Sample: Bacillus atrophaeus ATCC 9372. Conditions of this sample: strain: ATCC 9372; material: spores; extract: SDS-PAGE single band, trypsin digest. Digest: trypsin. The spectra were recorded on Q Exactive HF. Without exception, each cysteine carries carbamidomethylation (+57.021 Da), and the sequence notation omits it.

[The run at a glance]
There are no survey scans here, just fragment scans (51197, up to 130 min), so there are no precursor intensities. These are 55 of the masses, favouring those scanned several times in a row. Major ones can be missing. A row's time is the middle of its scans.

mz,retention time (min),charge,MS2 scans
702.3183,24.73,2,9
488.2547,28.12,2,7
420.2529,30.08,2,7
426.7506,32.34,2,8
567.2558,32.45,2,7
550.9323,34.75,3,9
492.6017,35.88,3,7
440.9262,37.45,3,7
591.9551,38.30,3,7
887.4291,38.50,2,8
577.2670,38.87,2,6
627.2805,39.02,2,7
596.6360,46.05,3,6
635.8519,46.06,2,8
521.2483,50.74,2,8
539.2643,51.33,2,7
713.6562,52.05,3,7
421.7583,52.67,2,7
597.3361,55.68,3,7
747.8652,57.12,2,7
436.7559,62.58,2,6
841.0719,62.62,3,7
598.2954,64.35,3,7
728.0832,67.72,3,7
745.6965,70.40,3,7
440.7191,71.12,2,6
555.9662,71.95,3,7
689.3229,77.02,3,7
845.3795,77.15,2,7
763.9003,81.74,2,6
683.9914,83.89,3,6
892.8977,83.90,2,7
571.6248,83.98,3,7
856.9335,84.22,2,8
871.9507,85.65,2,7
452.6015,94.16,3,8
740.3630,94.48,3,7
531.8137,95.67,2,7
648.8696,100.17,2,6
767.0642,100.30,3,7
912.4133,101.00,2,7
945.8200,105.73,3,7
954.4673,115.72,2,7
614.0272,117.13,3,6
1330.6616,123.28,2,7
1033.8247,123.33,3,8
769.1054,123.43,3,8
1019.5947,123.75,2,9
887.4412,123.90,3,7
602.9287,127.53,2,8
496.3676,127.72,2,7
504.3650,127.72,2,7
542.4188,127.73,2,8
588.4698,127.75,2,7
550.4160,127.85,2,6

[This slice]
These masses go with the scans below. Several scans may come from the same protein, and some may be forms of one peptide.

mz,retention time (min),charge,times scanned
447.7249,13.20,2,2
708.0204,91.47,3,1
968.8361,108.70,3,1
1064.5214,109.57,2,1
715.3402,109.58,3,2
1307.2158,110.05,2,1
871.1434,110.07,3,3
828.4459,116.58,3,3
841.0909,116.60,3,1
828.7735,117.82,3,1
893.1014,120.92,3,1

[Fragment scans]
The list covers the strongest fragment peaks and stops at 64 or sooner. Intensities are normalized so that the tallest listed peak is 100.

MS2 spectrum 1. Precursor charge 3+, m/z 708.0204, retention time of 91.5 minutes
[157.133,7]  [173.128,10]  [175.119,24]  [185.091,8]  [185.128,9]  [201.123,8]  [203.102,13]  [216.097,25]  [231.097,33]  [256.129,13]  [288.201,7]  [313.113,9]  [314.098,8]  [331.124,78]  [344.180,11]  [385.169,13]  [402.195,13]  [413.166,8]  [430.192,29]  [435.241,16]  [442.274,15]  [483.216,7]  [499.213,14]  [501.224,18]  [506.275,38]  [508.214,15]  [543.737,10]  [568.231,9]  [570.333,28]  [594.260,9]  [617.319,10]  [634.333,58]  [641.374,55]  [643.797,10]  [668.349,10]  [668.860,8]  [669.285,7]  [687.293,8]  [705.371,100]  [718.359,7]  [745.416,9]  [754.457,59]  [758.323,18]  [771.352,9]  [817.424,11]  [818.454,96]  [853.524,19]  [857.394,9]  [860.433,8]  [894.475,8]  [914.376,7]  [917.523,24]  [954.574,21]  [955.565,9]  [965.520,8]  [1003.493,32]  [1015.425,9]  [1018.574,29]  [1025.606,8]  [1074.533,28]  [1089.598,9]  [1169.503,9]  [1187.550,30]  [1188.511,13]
Possible sequences: {"TNDVAGDGTTTATVLAQAM(ox)IR": "99%"}
Protein: Chaperonin GroEL (groEL, A0ABM5LTA9)
Assigned peaks:
[157.133,7][internal LA-CO]  [173.128,10][internal TV-CO]  [175.119,24][y1]  [185.091,8][internal TT-H2O]  [185.128,9][internal LA]  [201.123,8][internal TV]  [203.102,13][internal TT]  [216.097,25][b2]  [231.097,33][?]  [256.129,13][?]  [288.201,7][y2]  [313.113,9][b3-H2O]  [314.098,8][b3-NH3]  [331.124,78][b3]  [344.180,11][?]  [385.169,13][?]  [402.195,13][a4]  [413.166,8][b4-NH3]  [430.192,29][b4]  [435.241,16][y3]  [442.274,15][y4-CH4SO]  [483.216,7][b5-H2O]  [499.213,14][?]  [501.224,18][b5]  [506.275,38][y4]  [508.214,15][?]  [543.737,10][?]  [568.231,9][?]  [570.333,28][y5-CH4SO]  [594.260,9][?]  [617.319,10][?]  [634.333,58][y5]  [641.374,55][y6-CH4SO]  [643.797,10][?]  [668.349,10][?]  [668.860,8][?]  [669.285,7][?]  [687.293,8][?]  [705.371,100][y6]  [718.359,7][?]  [745.416,9][?]  [754.457,59][y7-CH4SO]  [758.323,18][?]  [771.352,9][?]  [817.424,11][?]  [818.454,96][y7]  [853.524,19][y8-CH4SO]  [857.394,9][?]  [860.433,8][?]  [894.475,8][?]  [914.376,7][b10-H2O]  [917.523,24][y8]  [954.574,21][y9-CH4SO]  [955.565,9][?]  [965.520,8][?]  [1003.493,32][?]  [1015.425,9][b11-H2O]  [1018.574,29][y9]  [1025.606,8][y10-CH4SO]  [1074.533,28][?]  [1089.598,9][y10]  [1169.503,9][?]  [1187.550,30][?]  [1188.511,13][b13-NH3]

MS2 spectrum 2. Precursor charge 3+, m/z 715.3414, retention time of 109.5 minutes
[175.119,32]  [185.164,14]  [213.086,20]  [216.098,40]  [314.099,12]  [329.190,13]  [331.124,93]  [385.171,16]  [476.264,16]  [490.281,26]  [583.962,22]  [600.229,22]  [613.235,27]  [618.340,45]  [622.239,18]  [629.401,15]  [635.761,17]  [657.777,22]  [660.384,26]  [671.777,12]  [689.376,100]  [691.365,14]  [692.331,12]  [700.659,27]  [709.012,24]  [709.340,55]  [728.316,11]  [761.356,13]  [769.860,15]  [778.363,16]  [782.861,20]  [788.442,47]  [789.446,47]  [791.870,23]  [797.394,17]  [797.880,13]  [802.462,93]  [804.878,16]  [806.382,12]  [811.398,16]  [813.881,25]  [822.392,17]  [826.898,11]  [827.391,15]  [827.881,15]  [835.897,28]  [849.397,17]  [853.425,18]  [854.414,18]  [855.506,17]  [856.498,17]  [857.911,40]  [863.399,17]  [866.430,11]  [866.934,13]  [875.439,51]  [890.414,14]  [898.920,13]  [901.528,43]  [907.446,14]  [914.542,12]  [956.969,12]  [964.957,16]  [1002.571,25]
Compared with scan 1, the neutral mass is about 21.96 Da heavier. Recurring here: scan 1's b2, b3 and y1.
Possible sequences: {"TNDVAGDGTTTATVLAQAMIR plus a potassium ion in place of a proton (+37.956 Da), site not determined": "90%"}
Protein: Chaperonin GroEL (groEL, A0ABM5LTA9)
Assigned peaks:
[175.119,32][y1]  [185.164,14][?]  [213.086,20][?]  [216.098,40][b2]  [314.099,12][b3-NH3]  [329.190,13][?]  [331.124,93][b3]  [385.171,16][?]  [476.264,16][?]  [490.281,26][y4]  [583.962,22][?]  [600.229,22][?]  [613.235,27][?]  [618.340,45][y5]  [622.239,18][?]  [629.401,15][?]  [635.761,17][?]  [657.777,22][?]  [660.384,26][?]  [671.777,12][?]  [689.376,100][y6]  [691.365,14][?]  [692.331,12][?]  [700.659,27][?]  [709.012,24][?]  [709.340,55][p-H2O³⁺]  [728.316,11][?]  [761.356,13][?]  [769.860,15][?]  [778.363,16][?]  [782.861,20][?]  [788.442,47][?]  [789.446,47][?]  [791.870,23][?]  [797.394,17][?]  [797.880,13][?]  [802.462,93][y7]  [804.878,16][?]  [806.382,12][?]  [811.398,16][?]  [813.881,25][y16-NH3²⁺]  [822.392,17][y16²⁺]  [826.898,11][?]  [827.391,15][?]  [827.881,15][?]  [835.897,28][?]  [849.397,17][y17-NH3²⁺]  [853.425,18][?]  [854.414,18][?]  [855.506,17][?]  [856.498,17][?]  [857.911,40][y17²⁺]  [863.399,17][?]  [866.430,11][?]  [866.934,13][?]  [875.439,51][?]  [890.414,14][?]  [898.920,13][?]  [901.528,43][y8]  [907.446,14][y18²⁺]  [914.542,12][?]  [956.969,12][?]  [964.957,16][y19²⁺]  [1002.571,25][y9]

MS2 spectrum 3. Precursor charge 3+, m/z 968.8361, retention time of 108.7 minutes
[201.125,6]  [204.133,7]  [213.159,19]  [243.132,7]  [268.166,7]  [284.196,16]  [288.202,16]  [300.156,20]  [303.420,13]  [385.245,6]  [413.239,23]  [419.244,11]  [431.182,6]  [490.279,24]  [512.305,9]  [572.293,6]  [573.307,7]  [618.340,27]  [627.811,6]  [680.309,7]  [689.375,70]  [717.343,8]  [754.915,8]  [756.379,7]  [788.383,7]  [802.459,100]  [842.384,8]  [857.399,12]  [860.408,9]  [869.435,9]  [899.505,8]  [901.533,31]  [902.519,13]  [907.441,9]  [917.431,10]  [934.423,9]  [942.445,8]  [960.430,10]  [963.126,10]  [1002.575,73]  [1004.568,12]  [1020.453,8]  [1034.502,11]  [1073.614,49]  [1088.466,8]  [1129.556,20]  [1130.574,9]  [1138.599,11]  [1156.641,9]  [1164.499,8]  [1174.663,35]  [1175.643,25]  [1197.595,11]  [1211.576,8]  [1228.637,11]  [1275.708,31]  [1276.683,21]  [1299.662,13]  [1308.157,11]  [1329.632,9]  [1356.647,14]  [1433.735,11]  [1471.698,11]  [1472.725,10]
Compared with scan 2, the neutral mass is about 760.48 Da heavier. Recurring here: scan 2's y4, y5, y6, y7, y8 and y9.
Possible sequences: {"LVAEVASKTN(deam)DVAGDGTTTATVLAQAMIR": "90%"}
Protein: Chaperonin GroEL (groEL, A0ABM5LTA9)
Assigned peaks:
[201.125,6][internal TV]  [204.133,7][?]  [213.159,19][b2]  [243.132,7][?]  [268.166,7][?]  [284.196,16][b3]  [288.202,16][y2]  [300.156,20][internal VAE]  [303.420,13][?]  [385.245,6][a4]  [413.239,23][b4]  [419.244,11][y3]  [431.182,6][?]  [490.279,24][y4]  [512.305,9][b5]  [572.293,6][?]  [573.307,7][?]  [618.340,27][y5]  [627.811,6][?]  [680.309,7][?]  [689.375,70][y6]  [717.343,8][?]  [754.915,8][?]  [756.379,7][?]  [788.383,7][?]  [802.459,100][y7]  [842.384,8][?]  [857.399,12][b18-NH3²⁺]  [860.408,9][?]  [869.435,9][?]  [899.505,8][b9]  [901.533,31][y8]  [902.519,13][?]  [907.441,9][b19-H2O²⁺]  [917.431,10][?]  [934.423,9][?]  [942.445,8][?]  [960.430,10][?]  [963.126,10][?]  [1002.575,73][y9]  [1004.568,12][?]  [1020.453,8][?]  [1034.502,11][?]  [1073.614,49][y10]  [1088.466,8][?]  [1129.556,20][b11]  [1130.574,9][?]  [1138.599,11][?]  [1156.641,9][y11-H2O]  [1164.499,8][?]  [1174.663,35][y11]  [1175.643,25][?]  [1197.595,11][?]  [1211.576,8][?]  [1228.637,11][b12]  [1275.708,31][y12]  [1276.683,21][?]  [1299.662,13][b13]  [1308.157,11][?]  [1329.632,9][?]  [1356.647,14][?]  [1433.735,11][?]  [1471.698,11][?]  [1472.725,10][?]

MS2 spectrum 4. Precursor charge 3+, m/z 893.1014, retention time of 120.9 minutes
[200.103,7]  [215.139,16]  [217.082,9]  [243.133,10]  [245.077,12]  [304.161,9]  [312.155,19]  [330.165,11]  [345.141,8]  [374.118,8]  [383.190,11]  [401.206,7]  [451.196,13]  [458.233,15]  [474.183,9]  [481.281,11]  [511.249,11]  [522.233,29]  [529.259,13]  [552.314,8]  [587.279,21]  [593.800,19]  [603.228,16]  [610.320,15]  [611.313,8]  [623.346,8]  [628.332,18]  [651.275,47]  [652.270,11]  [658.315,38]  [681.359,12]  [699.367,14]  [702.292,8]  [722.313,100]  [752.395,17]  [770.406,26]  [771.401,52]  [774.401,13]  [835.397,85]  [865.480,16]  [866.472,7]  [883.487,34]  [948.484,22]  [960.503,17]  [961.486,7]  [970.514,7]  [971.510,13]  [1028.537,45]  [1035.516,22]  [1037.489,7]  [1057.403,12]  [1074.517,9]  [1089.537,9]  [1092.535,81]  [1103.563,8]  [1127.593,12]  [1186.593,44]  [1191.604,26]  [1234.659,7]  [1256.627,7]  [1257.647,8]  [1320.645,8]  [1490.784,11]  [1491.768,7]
Possible sequences: {"ESIAQVAAISAADEEVGSLIAEAM(ox)ER selected as M+1": "45%", "none of these": "55%"}
Protein: Chaperonin GroEL (groEL, A0ABM5LTA9), if the peptide is right
Assigned peaks:
[200.103,7][internal AQ]  [215.139,16][?]  [217.082,9][b2]  [243.133,10][?]  [245.077,12][internal DE]  [304.161,9][y2]  [312.155,19][b3-H2O]  [330.165,11][b3]  [345.141,8][internal SAAD]  [374.118,8][internal DEE]  [383.190,11][b4-H2O]  [401.206,7][b4]  [451.196,13][y3]  [458.233,15][y4-CH4SO]  [474.183,9][?]  [481.281,11][?]  [511.249,11][b5-H2O]  [522.233,29][y4]  [529.259,13][b5]  [552.314,8][?]  [587.279,21][y5-CH4SO]  [593.800,19][?]  [603.228,16][?]  [610.320,15][b6-H2O]  [611.313,8][?]  [623.346,8][?]  [628.332,18][b6]  [651.275,47][y5]  [652.270,11][?]  [658.315,38][y6-CH4SO]  [681.359,12][b7-H2O]  [699.367,14][b7]  [702.292,8][?]  [722.313,100][y6]  [752.395,17][b8-H2O]  [770.406,26][b8]  [771.401,52][y7-CH4SO]  [774.401,13][?]  [835.397,85][y7]  [865.480,16][b9-H2O]  [866.472,7][b9-NH3]  [883.487,34][b9]  [948.484,22][y8]  [960.503,17][?]  [961.486,7][?]  [970.514,7][b10]  [971.510,13][y9-CH4SO]  [1028.537,45][y10-CH4SO]  [1035.516,22][y9]  [1037.489,7][?]  [1057.403,12][?]  [1074.517,9][y21²⁺]  [1089.537,9][?]  [1092.535,81][y10]  [1103.563,8][?]  [1127.593,12][?]  [1186.593,44][?]  [1191.604,26][y11]  [1234.659,7][?]  [1256.627,7][?]  [1257.647,8][?]  [1320.645,8][y12]  [1490.784,11][?]  [1491.768,7][?]

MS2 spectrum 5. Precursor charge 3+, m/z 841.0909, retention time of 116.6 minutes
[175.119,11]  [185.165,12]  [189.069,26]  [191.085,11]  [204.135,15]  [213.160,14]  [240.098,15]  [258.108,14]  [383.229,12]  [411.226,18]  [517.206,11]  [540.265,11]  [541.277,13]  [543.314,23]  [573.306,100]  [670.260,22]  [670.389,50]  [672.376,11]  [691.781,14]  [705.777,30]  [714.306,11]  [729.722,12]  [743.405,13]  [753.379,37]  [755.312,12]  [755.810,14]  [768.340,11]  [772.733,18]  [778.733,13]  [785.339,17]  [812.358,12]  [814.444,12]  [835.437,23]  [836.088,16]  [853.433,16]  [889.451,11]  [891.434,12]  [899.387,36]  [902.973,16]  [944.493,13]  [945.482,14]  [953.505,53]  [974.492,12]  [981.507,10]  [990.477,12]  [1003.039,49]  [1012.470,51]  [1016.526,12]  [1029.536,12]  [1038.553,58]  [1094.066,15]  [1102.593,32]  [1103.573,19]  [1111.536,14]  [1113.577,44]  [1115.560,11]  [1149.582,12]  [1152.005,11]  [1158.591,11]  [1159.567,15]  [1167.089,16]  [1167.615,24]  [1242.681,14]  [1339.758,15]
Possible sequences: {"GMEQAVTVAIQNLQEISKPIEGK, carrying a calcium ion in place of two protons (+37.947 Da) at an undetermined site": "40%", "none of these": "60%"}
Protein: Chaperonin GroEL (groEL, A0ABM5LTA9), if the peptide is right
Assigned peaks:
[175.119,11][?]  [185.165,12][?]  [189.069,26][b2]  [191.085,11][?]  [204.135,15][y2]  [213.160,14][?]  [240.098,15][?]  [258.108,14][?]  [383.229,12][?]  [411.226,18][?]  [517.206,11][b5]  [540.265,11][?]  [541.277,13][?]  [543.314,23][y5]  [573.306,100][?]  [670.260,22][?]  [670.389,50][?]  [672.376,11][?]  [691.781,14][?]  [705.777,30][?]  [714.306,11][?]  [729.722,12][?]  [743.405,13][?]  [753.379,37][?]  [755.312,12][?]  [755.810,14][?]  [768.340,11][?]  [772.733,18][?]  [778.733,13][?]  [785.339,17][?]  [812.358,12][?]  [814.444,12][?]  [835.437,23][?]  [836.088,16][?]  [853.433,16][y15²⁺]  [889.451,11][?]  [891.434,12][?]  [899.387,36][?]  [902.973,16][y16²⁺]  [944.493,13][y17-H2O²⁺]  [945.482,14][?]  [953.505,53][y17²⁺]  [974.492,12][?]  [981.507,10][?]  [990.477,12][?]  [1003.039,49][y18²⁺]  [1012.470,51][?]  [1016.526,12][?]  [1029.536,12][y19-H2O²⁺]  [1038.553,58][y19²⁺]  [1094.066,15][y20-NH3²⁺]  [1102.593,32][y20²⁺]  [1103.573,19][?]  [1111.536,14][b11-NH3]  [1113.577,44][?]  [1115.560,11][?]  [1149.582,12][?]  [1152.005,11][?]  [1158.591,11][y21-NH3²⁺]  [1159.567,15][b21²⁺]  [1167.089,16][y21²⁺]  [1167.615,24][?]  [1242.681,14][?]  [1339.758,15][?]

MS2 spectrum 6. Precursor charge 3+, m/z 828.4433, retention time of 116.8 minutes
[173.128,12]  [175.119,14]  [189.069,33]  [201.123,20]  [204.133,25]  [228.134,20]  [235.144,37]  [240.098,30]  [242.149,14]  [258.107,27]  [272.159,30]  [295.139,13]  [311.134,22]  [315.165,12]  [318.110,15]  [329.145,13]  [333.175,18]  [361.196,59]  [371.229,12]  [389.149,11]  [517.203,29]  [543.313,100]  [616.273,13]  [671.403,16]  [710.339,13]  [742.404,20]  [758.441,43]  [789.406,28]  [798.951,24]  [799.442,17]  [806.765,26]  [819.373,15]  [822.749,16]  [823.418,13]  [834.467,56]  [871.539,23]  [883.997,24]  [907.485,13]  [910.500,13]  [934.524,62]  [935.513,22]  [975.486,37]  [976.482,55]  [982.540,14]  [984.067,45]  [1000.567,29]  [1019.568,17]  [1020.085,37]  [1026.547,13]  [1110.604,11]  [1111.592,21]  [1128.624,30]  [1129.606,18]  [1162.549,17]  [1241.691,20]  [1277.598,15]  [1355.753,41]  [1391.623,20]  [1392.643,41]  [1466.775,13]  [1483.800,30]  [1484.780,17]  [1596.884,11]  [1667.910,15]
Possible sequences: {"GMEQAVTVAIQNLQEISKPIEGK": "99%"}
Protein: Chaperonin GroEL (groEL, A0ABM5LTA9)
Assigned peaks:
[173.128,12][internal VT-CO]  [175.119,14][?]  [189.069,33][b2]  [201.123,20][internal VT]  [204.133,25][y2]  [228.134,20][internal NL]  [235.144,37][?]  [240.098,30][internal EQ-H2O]  [242.149,14][internal IQ]  [258.107,27][internal EQ]  [272.159,30][y5²⁺]  [295.139,13][?]  [311.134,22][internal EQA-H2O]  [315.165,12][y3-H2O]  [318.110,15][b3]  [329.145,13][internal EQA]  [333.175,18][y3]  [361.196,59][?]  [371.229,12][internal AVTV]  [389.149,11][internal MEQ]  [517.203,29][b5]  [543.313,100][y5]  [616.273,13][b6]  [671.403,16][y6]  [710.339,13][?]  [742.404,20][y13²⁺]  [758.441,43][y7]  [789.406,28][?]  [798.951,24][y14²⁺]  [799.442,17][?]  [806.765,26][?]  [819.373,15][?]  [822.749,16][p-NH3³⁺]  [823.418,13][?]  [834.467,56][y15²⁺]  [871.539,23][y8]  [883.997,24][y16²⁺]  [907.485,13][?]  [910.500,13][?]  [934.524,62][y17²⁺]  [935.513,22][?]  [975.486,37][?]  [976.482,55][?]  [982.540,14][y9-H2O]  [984.067,45][y18²⁺]  [1000.567,29][y9]  [1019.568,17][y19²⁺]  [1020.085,37][?]  [1026.547,13][?]  [1110.604,11][y10-H2O]  [1111.592,21][y10-NH3]  [1128.624,30][y10]  [1129.606,18][?]  [1162.549,17][?]  [1241.691,20][y11]  [1277.598,15][?]  [1355.753,41][y12]  [1391.623,20][?]  [1392.643,41][?]  [1466.775,13][y13-NH3]  [1483.800,30][y13]  [1484.780,17][?]  [1596.884,11][y14]  [1667.910,15][y15]

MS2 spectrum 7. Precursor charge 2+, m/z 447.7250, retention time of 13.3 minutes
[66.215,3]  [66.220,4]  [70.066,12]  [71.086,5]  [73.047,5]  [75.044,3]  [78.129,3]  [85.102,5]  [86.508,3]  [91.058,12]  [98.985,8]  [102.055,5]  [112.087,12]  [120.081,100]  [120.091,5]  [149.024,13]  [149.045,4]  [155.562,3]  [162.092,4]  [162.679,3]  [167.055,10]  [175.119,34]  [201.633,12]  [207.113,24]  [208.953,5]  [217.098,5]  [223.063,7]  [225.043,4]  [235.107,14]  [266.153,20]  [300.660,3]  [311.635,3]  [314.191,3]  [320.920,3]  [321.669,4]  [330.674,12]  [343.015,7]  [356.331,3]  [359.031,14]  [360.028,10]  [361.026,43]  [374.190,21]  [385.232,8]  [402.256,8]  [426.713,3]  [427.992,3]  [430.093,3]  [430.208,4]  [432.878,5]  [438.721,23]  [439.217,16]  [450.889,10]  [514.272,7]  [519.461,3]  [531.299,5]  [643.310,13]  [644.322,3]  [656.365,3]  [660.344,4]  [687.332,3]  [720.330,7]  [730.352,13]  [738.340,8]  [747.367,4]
Possible sequences: {"FSEEARR": "99%"}
Protein: Chaperonin GroEL (groEL, A0ABM5LTA9)
Assigned peaks:
[66.215,3][?]  [66.220,4][?]  [70.066,12][?]  [71.086,5][?]  [73.047,5][?]  [75.044,3][?]  [78.129,3][?]  [85.102,5][?]  [86.508,3][?]  [91.058,12][?]  [98.985,8][?]  [102.055,5][imm E]  [112.087,12][imm R-NH3]  [120.081,100][imm F]  [120.091,5][?]  [149.024,13][?]  [149.045,4][?]  [155.562,3][?]  [162.092,4][?]  [162.679,3][?]  [167.055,10][?]  [175.119,34][y1]  [201.633,12][?]  [207.113,24][a2]  [208.953,5][?]  [217.098,5][b2-H2O]  [223.063,7][?]  [225.043,4][?]  [235.107,14][b2]  [266.153,20][y4²⁺]  [300.660,3][?]  [311.635,3][?]  [314.191,3][y2-NH3]  [320.920,3][?]  [321.669,4][y5-H2O²⁺]  [330.674,12][y5²⁺]  [343.015,7][?]  [356.331,3][?]  [359.031,14][?]  [360.028,10][?]  [361.026,43][?]  [374.190,21][y6²⁺]  [385.232,8][y3-NH3]  [402.256,8][y3]  [426.713,3][?]  [427.992,3][?]  [430.093,3][?]  [430.208,4][?]  [432.878,5][?]  [438.721,23][p-H2O²⁺]  [439.217,16][?]  [450.889,10][?]  [514.272,7][y4-NH3]  [519.461,3][?]  [531.299,5][y4]  [643.310,13][y5-NH3]  [644.322,3][?]  [656.365,3][?]  [660.344,4][y5]  [687.332,3][?]  [720.330,7][b6]  [730.352,13][y6-NH3]  [738.340,8][?]  [747.367,4][y6]

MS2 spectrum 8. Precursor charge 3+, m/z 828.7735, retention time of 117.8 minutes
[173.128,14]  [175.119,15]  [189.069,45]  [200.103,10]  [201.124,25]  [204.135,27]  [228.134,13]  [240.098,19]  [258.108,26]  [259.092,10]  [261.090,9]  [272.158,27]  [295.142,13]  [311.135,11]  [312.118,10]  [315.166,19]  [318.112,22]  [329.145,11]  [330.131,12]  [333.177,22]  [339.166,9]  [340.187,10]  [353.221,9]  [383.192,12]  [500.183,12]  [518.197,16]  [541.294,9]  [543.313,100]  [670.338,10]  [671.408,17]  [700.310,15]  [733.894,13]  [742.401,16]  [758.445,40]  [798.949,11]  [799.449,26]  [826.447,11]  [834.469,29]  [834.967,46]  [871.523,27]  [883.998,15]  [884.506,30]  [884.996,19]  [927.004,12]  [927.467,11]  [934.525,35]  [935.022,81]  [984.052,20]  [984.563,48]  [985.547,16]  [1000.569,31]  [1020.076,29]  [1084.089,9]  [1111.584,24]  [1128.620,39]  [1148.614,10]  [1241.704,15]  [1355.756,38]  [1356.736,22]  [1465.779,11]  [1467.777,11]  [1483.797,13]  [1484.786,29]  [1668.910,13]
Against scan 6, the neutral mass is about 0.99 Da heavier. Recurring here: that scan's y5, y5²⁺, y6, y7, y8, y9, y10 and y11. Moved by the same mass, divided by the ion's charge: that scan's y12 to 1356.736, y13 to 1484.786, y14²⁺ to 799.449, y15 to 1668.910, y15²⁺ to 834.967.
Possible sequences: {"GMEQAVTVAIQN(deam)LQEISKPIEGK": "75%", "GMEQAVTVAIQ(deam)NLQEISKPIEGK": "10%", "GMEQ(deam)AVTVAIQNLQEISKPIEGK": "5%"}
Protein: Chaperonin GroEL (groEL, A0ABM5LTA9)
Assigned peaks for the leading candidate:
[173.128,14][internal VT-CO]  [175.119,15][?]  [189.069,45][b2]  [200.103,10][internal QA]  [201.124,25][internal VT]  [204.135,27][y2]  [228.134,13][?]  [240.098,19][internal EQ-H2O]  [258.108,26][internal EQ]  [259.092,10][?]  [261.090,9][internal ME]  [272.158,27][y5²⁺]  [295.142,13][?]  [311.135,11][internal EQA-H2O]  [312.118,10][?]  [315.166,19][y3-H2O]  [318.112,22][b3]  [329.145,11][internal EQA]  [330.131,12][?]  [333.177,22][y3]  [339.166,9][?]  [340.187,10][internal PIE]  [353.221,9][?]  [383.192,12][?]  [500.183,12][b5-NH3]  [518.197,16][?]  [541.294,9][?]  [543.313,100][y5]  [670.338,10][?]  [671.408,17][y6]  [700.310,15][b7-NH3]  [733.894,13][y13-H2O²⁺]  [742.401,16][?]  [758.445,40][y7]  [798.949,11][?]  [799.449,26][y14²⁺]  [826.447,11][y15-NH3²⁺]  [834.469,29][?]  [834.967,46][y15²⁺]  [871.523,27][y8]  [883.998,15][?]  [884.506,30][y16²⁺]  [884.996,19][?]  [927.004,12][?]  [927.467,11][?]  [934.525,35][?]  [935.022,81][y17²⁺]  [984.052,20][?]  [984.563,48][y18²⁺]  [985.547,16][?]  [1000.569,31][y9]  [1020.076,29][y19²⁺]  [1084.089,9][y20²⁺]  [1111.584,24][y10-NH3]  [1128.620,39][y10]  [1148.614,10][y21²⁺]  [1241.704,15][y11]  [1355.756,38][?]  [1356.736,22][y12]  [1465.779,11][?]  [1467.777,11][y13-NH3]  [1483.797,13][?]  [1484.786,29][y13]  [1668.910,13][y15]

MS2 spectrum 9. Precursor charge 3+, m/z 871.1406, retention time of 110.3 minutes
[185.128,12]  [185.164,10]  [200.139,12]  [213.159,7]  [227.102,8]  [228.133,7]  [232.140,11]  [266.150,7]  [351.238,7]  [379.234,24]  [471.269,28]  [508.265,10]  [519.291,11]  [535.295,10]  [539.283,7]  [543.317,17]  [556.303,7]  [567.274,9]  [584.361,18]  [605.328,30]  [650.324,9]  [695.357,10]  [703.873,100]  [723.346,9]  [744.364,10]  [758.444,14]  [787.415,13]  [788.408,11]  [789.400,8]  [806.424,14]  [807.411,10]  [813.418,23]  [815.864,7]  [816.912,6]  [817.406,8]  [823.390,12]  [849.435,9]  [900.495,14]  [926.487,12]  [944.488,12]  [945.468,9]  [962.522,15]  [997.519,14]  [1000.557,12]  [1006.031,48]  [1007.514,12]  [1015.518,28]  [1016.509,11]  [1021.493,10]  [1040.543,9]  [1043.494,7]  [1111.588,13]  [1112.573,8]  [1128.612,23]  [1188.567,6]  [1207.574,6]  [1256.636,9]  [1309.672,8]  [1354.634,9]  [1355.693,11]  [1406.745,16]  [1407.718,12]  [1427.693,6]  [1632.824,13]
Relative to scan 6, this peptide measures about 128.09 Da heavier. Recurring here: that scan's y5, y7 and y9. Shifted by that mass: scan 6's b6 to 744.364 (b7 here).
Possible sequences: {"KGMEQAVTVAIQNLQEISKPIEGK": "90%"}
Protein: Chaperonin GroEL (groEL, A0ABM5LTA9)
Assigned peaks:
[185.128,12][?]  [185.164,10][?]  [200.139,12][?]  [213.159,7][?]  [227.102,8][?]  [228.133,7][?]  [232.140,11][?]  [266.150,7][?]  [351.238,7][?]  [379.234,24][?]  [471.269,28][?]  [508.265,10][b10²⁺]  [519.291,11][?]  [535.295,10][?]  [539.283,7][?]  [543.317,17][y5]  [556.303,7][b11-NH3²⁺]  [567.274,9][?]  [584.361,18][?]  [605.328,30][?]  [650.324,9][?]  [695.357,10][?]  [703.873,100][?]  [723.346,9][?]  [744.364,10][b7]  [758.444,14][y7]  [787.415,13][?]  [788.408,11][?]  [789.400,8][?]  [806.424,14][b15²⁺]  [807.411,10][?]  [813.418,23][?]  [815.864,7][?]  [816.912,6][?]  [817.406,8][?]  [823.390,12][?]  [849.435,9][?]  [900.495,14][?]  [926.487,12][b9-H2O]  [944.488,12][b9]  [945.468,9][?]  [962.522,15][?]  [997.519,14][b10-H2O]  [1000.557,12][y9]  [1006.031,48][?]  [1007.514,12][?]  [1015.518,28][b10]  [1016.509,11][?]  [1021.493,10][?]  [1040.543,9][?]  [1043.494,7][?]  [1111.588,13][b11-NH3]  [1112.573,8][?]  [1128.612,23][b11]  [1188.567,6][?]  [1207.574,6][?]  [1256.636,9][?]  [1309.672,8][?]  [1354.634,9][?]  [1355.693,11][?]  [1406.745,16][?]  [1407.718,12][?]  [1427.693,6][?]  [1632.824,13][?]

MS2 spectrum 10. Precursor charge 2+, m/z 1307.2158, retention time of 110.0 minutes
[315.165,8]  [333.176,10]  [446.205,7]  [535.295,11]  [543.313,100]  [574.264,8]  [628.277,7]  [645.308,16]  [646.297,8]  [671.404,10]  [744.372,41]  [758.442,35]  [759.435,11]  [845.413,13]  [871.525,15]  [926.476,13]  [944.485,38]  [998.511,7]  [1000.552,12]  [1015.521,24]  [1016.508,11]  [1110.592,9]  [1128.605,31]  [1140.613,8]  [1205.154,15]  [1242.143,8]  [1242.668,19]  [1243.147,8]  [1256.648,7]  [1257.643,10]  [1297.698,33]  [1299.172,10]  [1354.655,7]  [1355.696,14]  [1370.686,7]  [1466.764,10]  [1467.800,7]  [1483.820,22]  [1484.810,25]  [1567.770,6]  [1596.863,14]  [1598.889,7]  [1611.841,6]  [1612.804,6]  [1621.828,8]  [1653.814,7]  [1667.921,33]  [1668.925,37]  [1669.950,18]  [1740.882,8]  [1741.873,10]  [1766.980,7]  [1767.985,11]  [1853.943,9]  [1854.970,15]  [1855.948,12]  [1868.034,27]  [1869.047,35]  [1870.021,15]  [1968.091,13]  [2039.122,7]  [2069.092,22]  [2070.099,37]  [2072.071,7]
Possible sequences: {"KGMEQAVTVAIQNLQEISKPIEGK selected as M+2": "99%"}
Protein: Chaperonin GroEL (groEL, A0ABM5LTA9)
Assigned peaks:
[315.165,8][y3-H2O]  [333.176,10][y3]  [446.205,7][b4]  [535.295,11][?]  [543.313,100][y5]  [574.264,8][b5]  [628.277,7][b6-NH3]  [645.308,16][b6]  [646.297,8][?]  [671.404,10][y6]  [744.372,41][b7]  [758.442,35][y7]  [759.435,11][?]  [845.413,13][b8]  [871.525,15][y8]  [926.476,13][b9-H2O]  [944.485,38][b9]  [998.511,7][b10-NH3]  [1000.552,12][y9]  [1015.521,24][b10]  [1016.508,11][?]  [1110.592,9][b11-H2O]  [1128.605,31][b11]  [1140.613,8][?]  [1205.154,15][y22-NH3²⁺]  [1242.143,8][y23²⁺]  [1242.668,19][?]  [1243.147,8][?]  [1256.648,7][b12]  [1257.643,10][b12 13C]  [1297.698,33][p-NH3²⁺]  [1299.172,10][?]  [1354.655,7][?]  [1355.696,14][?]  [1370.686,7][b13]  [1466.764,10][b14-NH3]  [1467.800,7][?]  [1483.820,22][b14]  [1484.810,25][b14 13C]  [1567.770,6][?]  [1596.863,14][y14]  [1598.889,7][?]  [1611.841,6][b15]  [1612.804,6][?]  [1621.828,8][?]  [1653.814,7][?]  [1667.921,33][y15]  [1668.925,37][y15 13C]  [1669.950,18][?]  [1740.882,8][b16]  [1741.873,10][b16 13C]  [1766.980,7][y16]  [1767.985,11][y16 13C]  [1853.943,9][b17]  [1854.970,15][?]  [1855.948,12][?]  [1868.034,27][y17]  [1869.047,35][y17 13C]  [1870.021,15][?]  [1968.091,13][?]  [2039.122,7][?]  [2069.092,22][b19]  [2070.099,37][b19 13C]  [2072.071,7][?]

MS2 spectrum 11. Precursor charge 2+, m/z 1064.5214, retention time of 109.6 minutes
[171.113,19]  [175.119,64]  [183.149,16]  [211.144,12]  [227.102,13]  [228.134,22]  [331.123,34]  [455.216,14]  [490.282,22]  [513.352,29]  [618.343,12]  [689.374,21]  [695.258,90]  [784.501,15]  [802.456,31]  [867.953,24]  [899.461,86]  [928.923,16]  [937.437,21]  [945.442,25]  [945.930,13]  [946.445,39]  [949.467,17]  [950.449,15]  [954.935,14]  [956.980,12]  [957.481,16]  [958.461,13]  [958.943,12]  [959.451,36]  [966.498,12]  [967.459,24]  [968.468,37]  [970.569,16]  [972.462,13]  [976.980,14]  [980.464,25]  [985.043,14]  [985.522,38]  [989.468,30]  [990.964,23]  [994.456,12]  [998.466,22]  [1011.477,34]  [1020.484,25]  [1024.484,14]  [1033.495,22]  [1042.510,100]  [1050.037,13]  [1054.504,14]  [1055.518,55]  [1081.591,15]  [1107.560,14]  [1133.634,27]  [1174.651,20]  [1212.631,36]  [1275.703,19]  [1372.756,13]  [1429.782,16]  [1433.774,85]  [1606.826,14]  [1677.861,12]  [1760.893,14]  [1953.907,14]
Against scan 2, the neutral mass is about 15.97 Da lighter. Shared peaks include scan 2's b3, y1, y4, y5, y6 and y7. Moved by the same mass, divided by the ion's charge: scan 2's y18²⁺ to 899.461, y19²⁺ to 956.980.
Possible sequences: {"TNDVAGDGTTTATVLAQAMIR + a sodium ion in place of a proton (+21.982 Da) (site open)": "90%"}
Protein: Chaperonin GroEL (groEL, A0ABM5LTA9)
Assigned peaks:
[171.113,19][?]  [175.119,64][y1]  [183.149,16][?]  [211.144,12][?]  [227.102,13][?]  [228.134,22][internal VAG]  [331.123,34][b3]  [455.216,14][?]  [490.282,22][y4]  [513.352,29][?]  [618.343,12][y5]  [689.374,21][y6]  [695.258,90][b7]  [784.501,15][?]  [802.456,31][y7]  [867.953,24][?]  [899.461,86][y18²⁺]  [928.923,16][?]  [937.437,21][?]  [945.442,25][?]  [945.930,13][?]  [946.445,39][?]  [949.467,17][?]  [950.449,15][?]  [954.935,14][?]  [956.980,12][y19²⁺]  [957.481,16][y19²⁺ 13C]  [958.461,13][?]  [958.943,12][?]  [959.451,36][?]  [966.498,12][?]  [967.459,24][?]  [968.468,37][?]  [970.569,16][?]  [972.462,13][?]  [976.980,14][?]  [980.464,25][?]  [985.043,14][?]  [985.522,38][?]  [989.468,30][?]  [990.964,23][?]  [994.456,12][?]  [998.466,22][?]  [1011.477,34][?]  [1020.484,25][?]  [1024.484,14][?]  [1033.495,22][?]  [1042.510,100][?]  [1050.037,13][?]  [1054.504,14][?]  [1055.518,55][p-H2O²⁺]  [1081.591,15][?]  [1107.560,14][?]  [1133.634,27][?]  [1174.651,20][y11]  [1212.631,36][?]  [1275.703,19][y12]  [1372.756,13][?]  [1429.782,16][?]  [1433.774,85][y14]  [1606.826,14][?]  [1677.861,12][?]  [1760.893,14][?]  [1953.907,14][b20]

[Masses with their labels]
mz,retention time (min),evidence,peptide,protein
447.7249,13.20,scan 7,FSEEARR,groEL
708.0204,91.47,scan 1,TNDVAGDGTTTATVLAQAM(ox)IR,groEL
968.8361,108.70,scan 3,LVAEVASKTN(deam)DVAGDGTTTATVLAQAMIR,groEL
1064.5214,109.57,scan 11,"TNDVAGDGTTTATVLAQAMIR plus a sodium ion in place of a proton (+21.982 Da), site not determined",groEL
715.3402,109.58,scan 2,"TNDVAGDGTTTATVLAQAMIR, carrying a potassium ion in place of a proton (+37.956 Da) at an undetermined site",groEL
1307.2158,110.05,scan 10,KGMEQAVTVAIQNLQEISKPIEGK selected as M+2,groEL
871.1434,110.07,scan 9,KGMEQAVTVAIQNLQEISKPIEGK,groEL
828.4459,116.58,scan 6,GMEQAVTVAIQNLQEISKPIEGK,groEL
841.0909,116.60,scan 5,GMEQAVTVAIQNLQEISKPIEGK + a calcium ion in place of two protons (+37.947 Da) (site open) (only a guess),"groEL, if the peptide is right"
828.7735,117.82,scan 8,GMEQAVTVAIQN(deam)LQEISKPIEGK (site uncertain),groEL
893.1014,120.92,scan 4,ESIAQVAAISAADEEVGSLIAEAM(ox)ER selected as M+1 (only a guess),"groEL, if the peptide is right"

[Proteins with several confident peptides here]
- Scans 1, 2, 3, 6, 7, 8, 9, 10 and 11: 5 peptides of Chaperonin GroEL (groEL, A0ABM5LTA9). These scans cover residues 7-13, 72-100 and 117-140 of its 544 residues. Scans 4 and 5 may belong here too.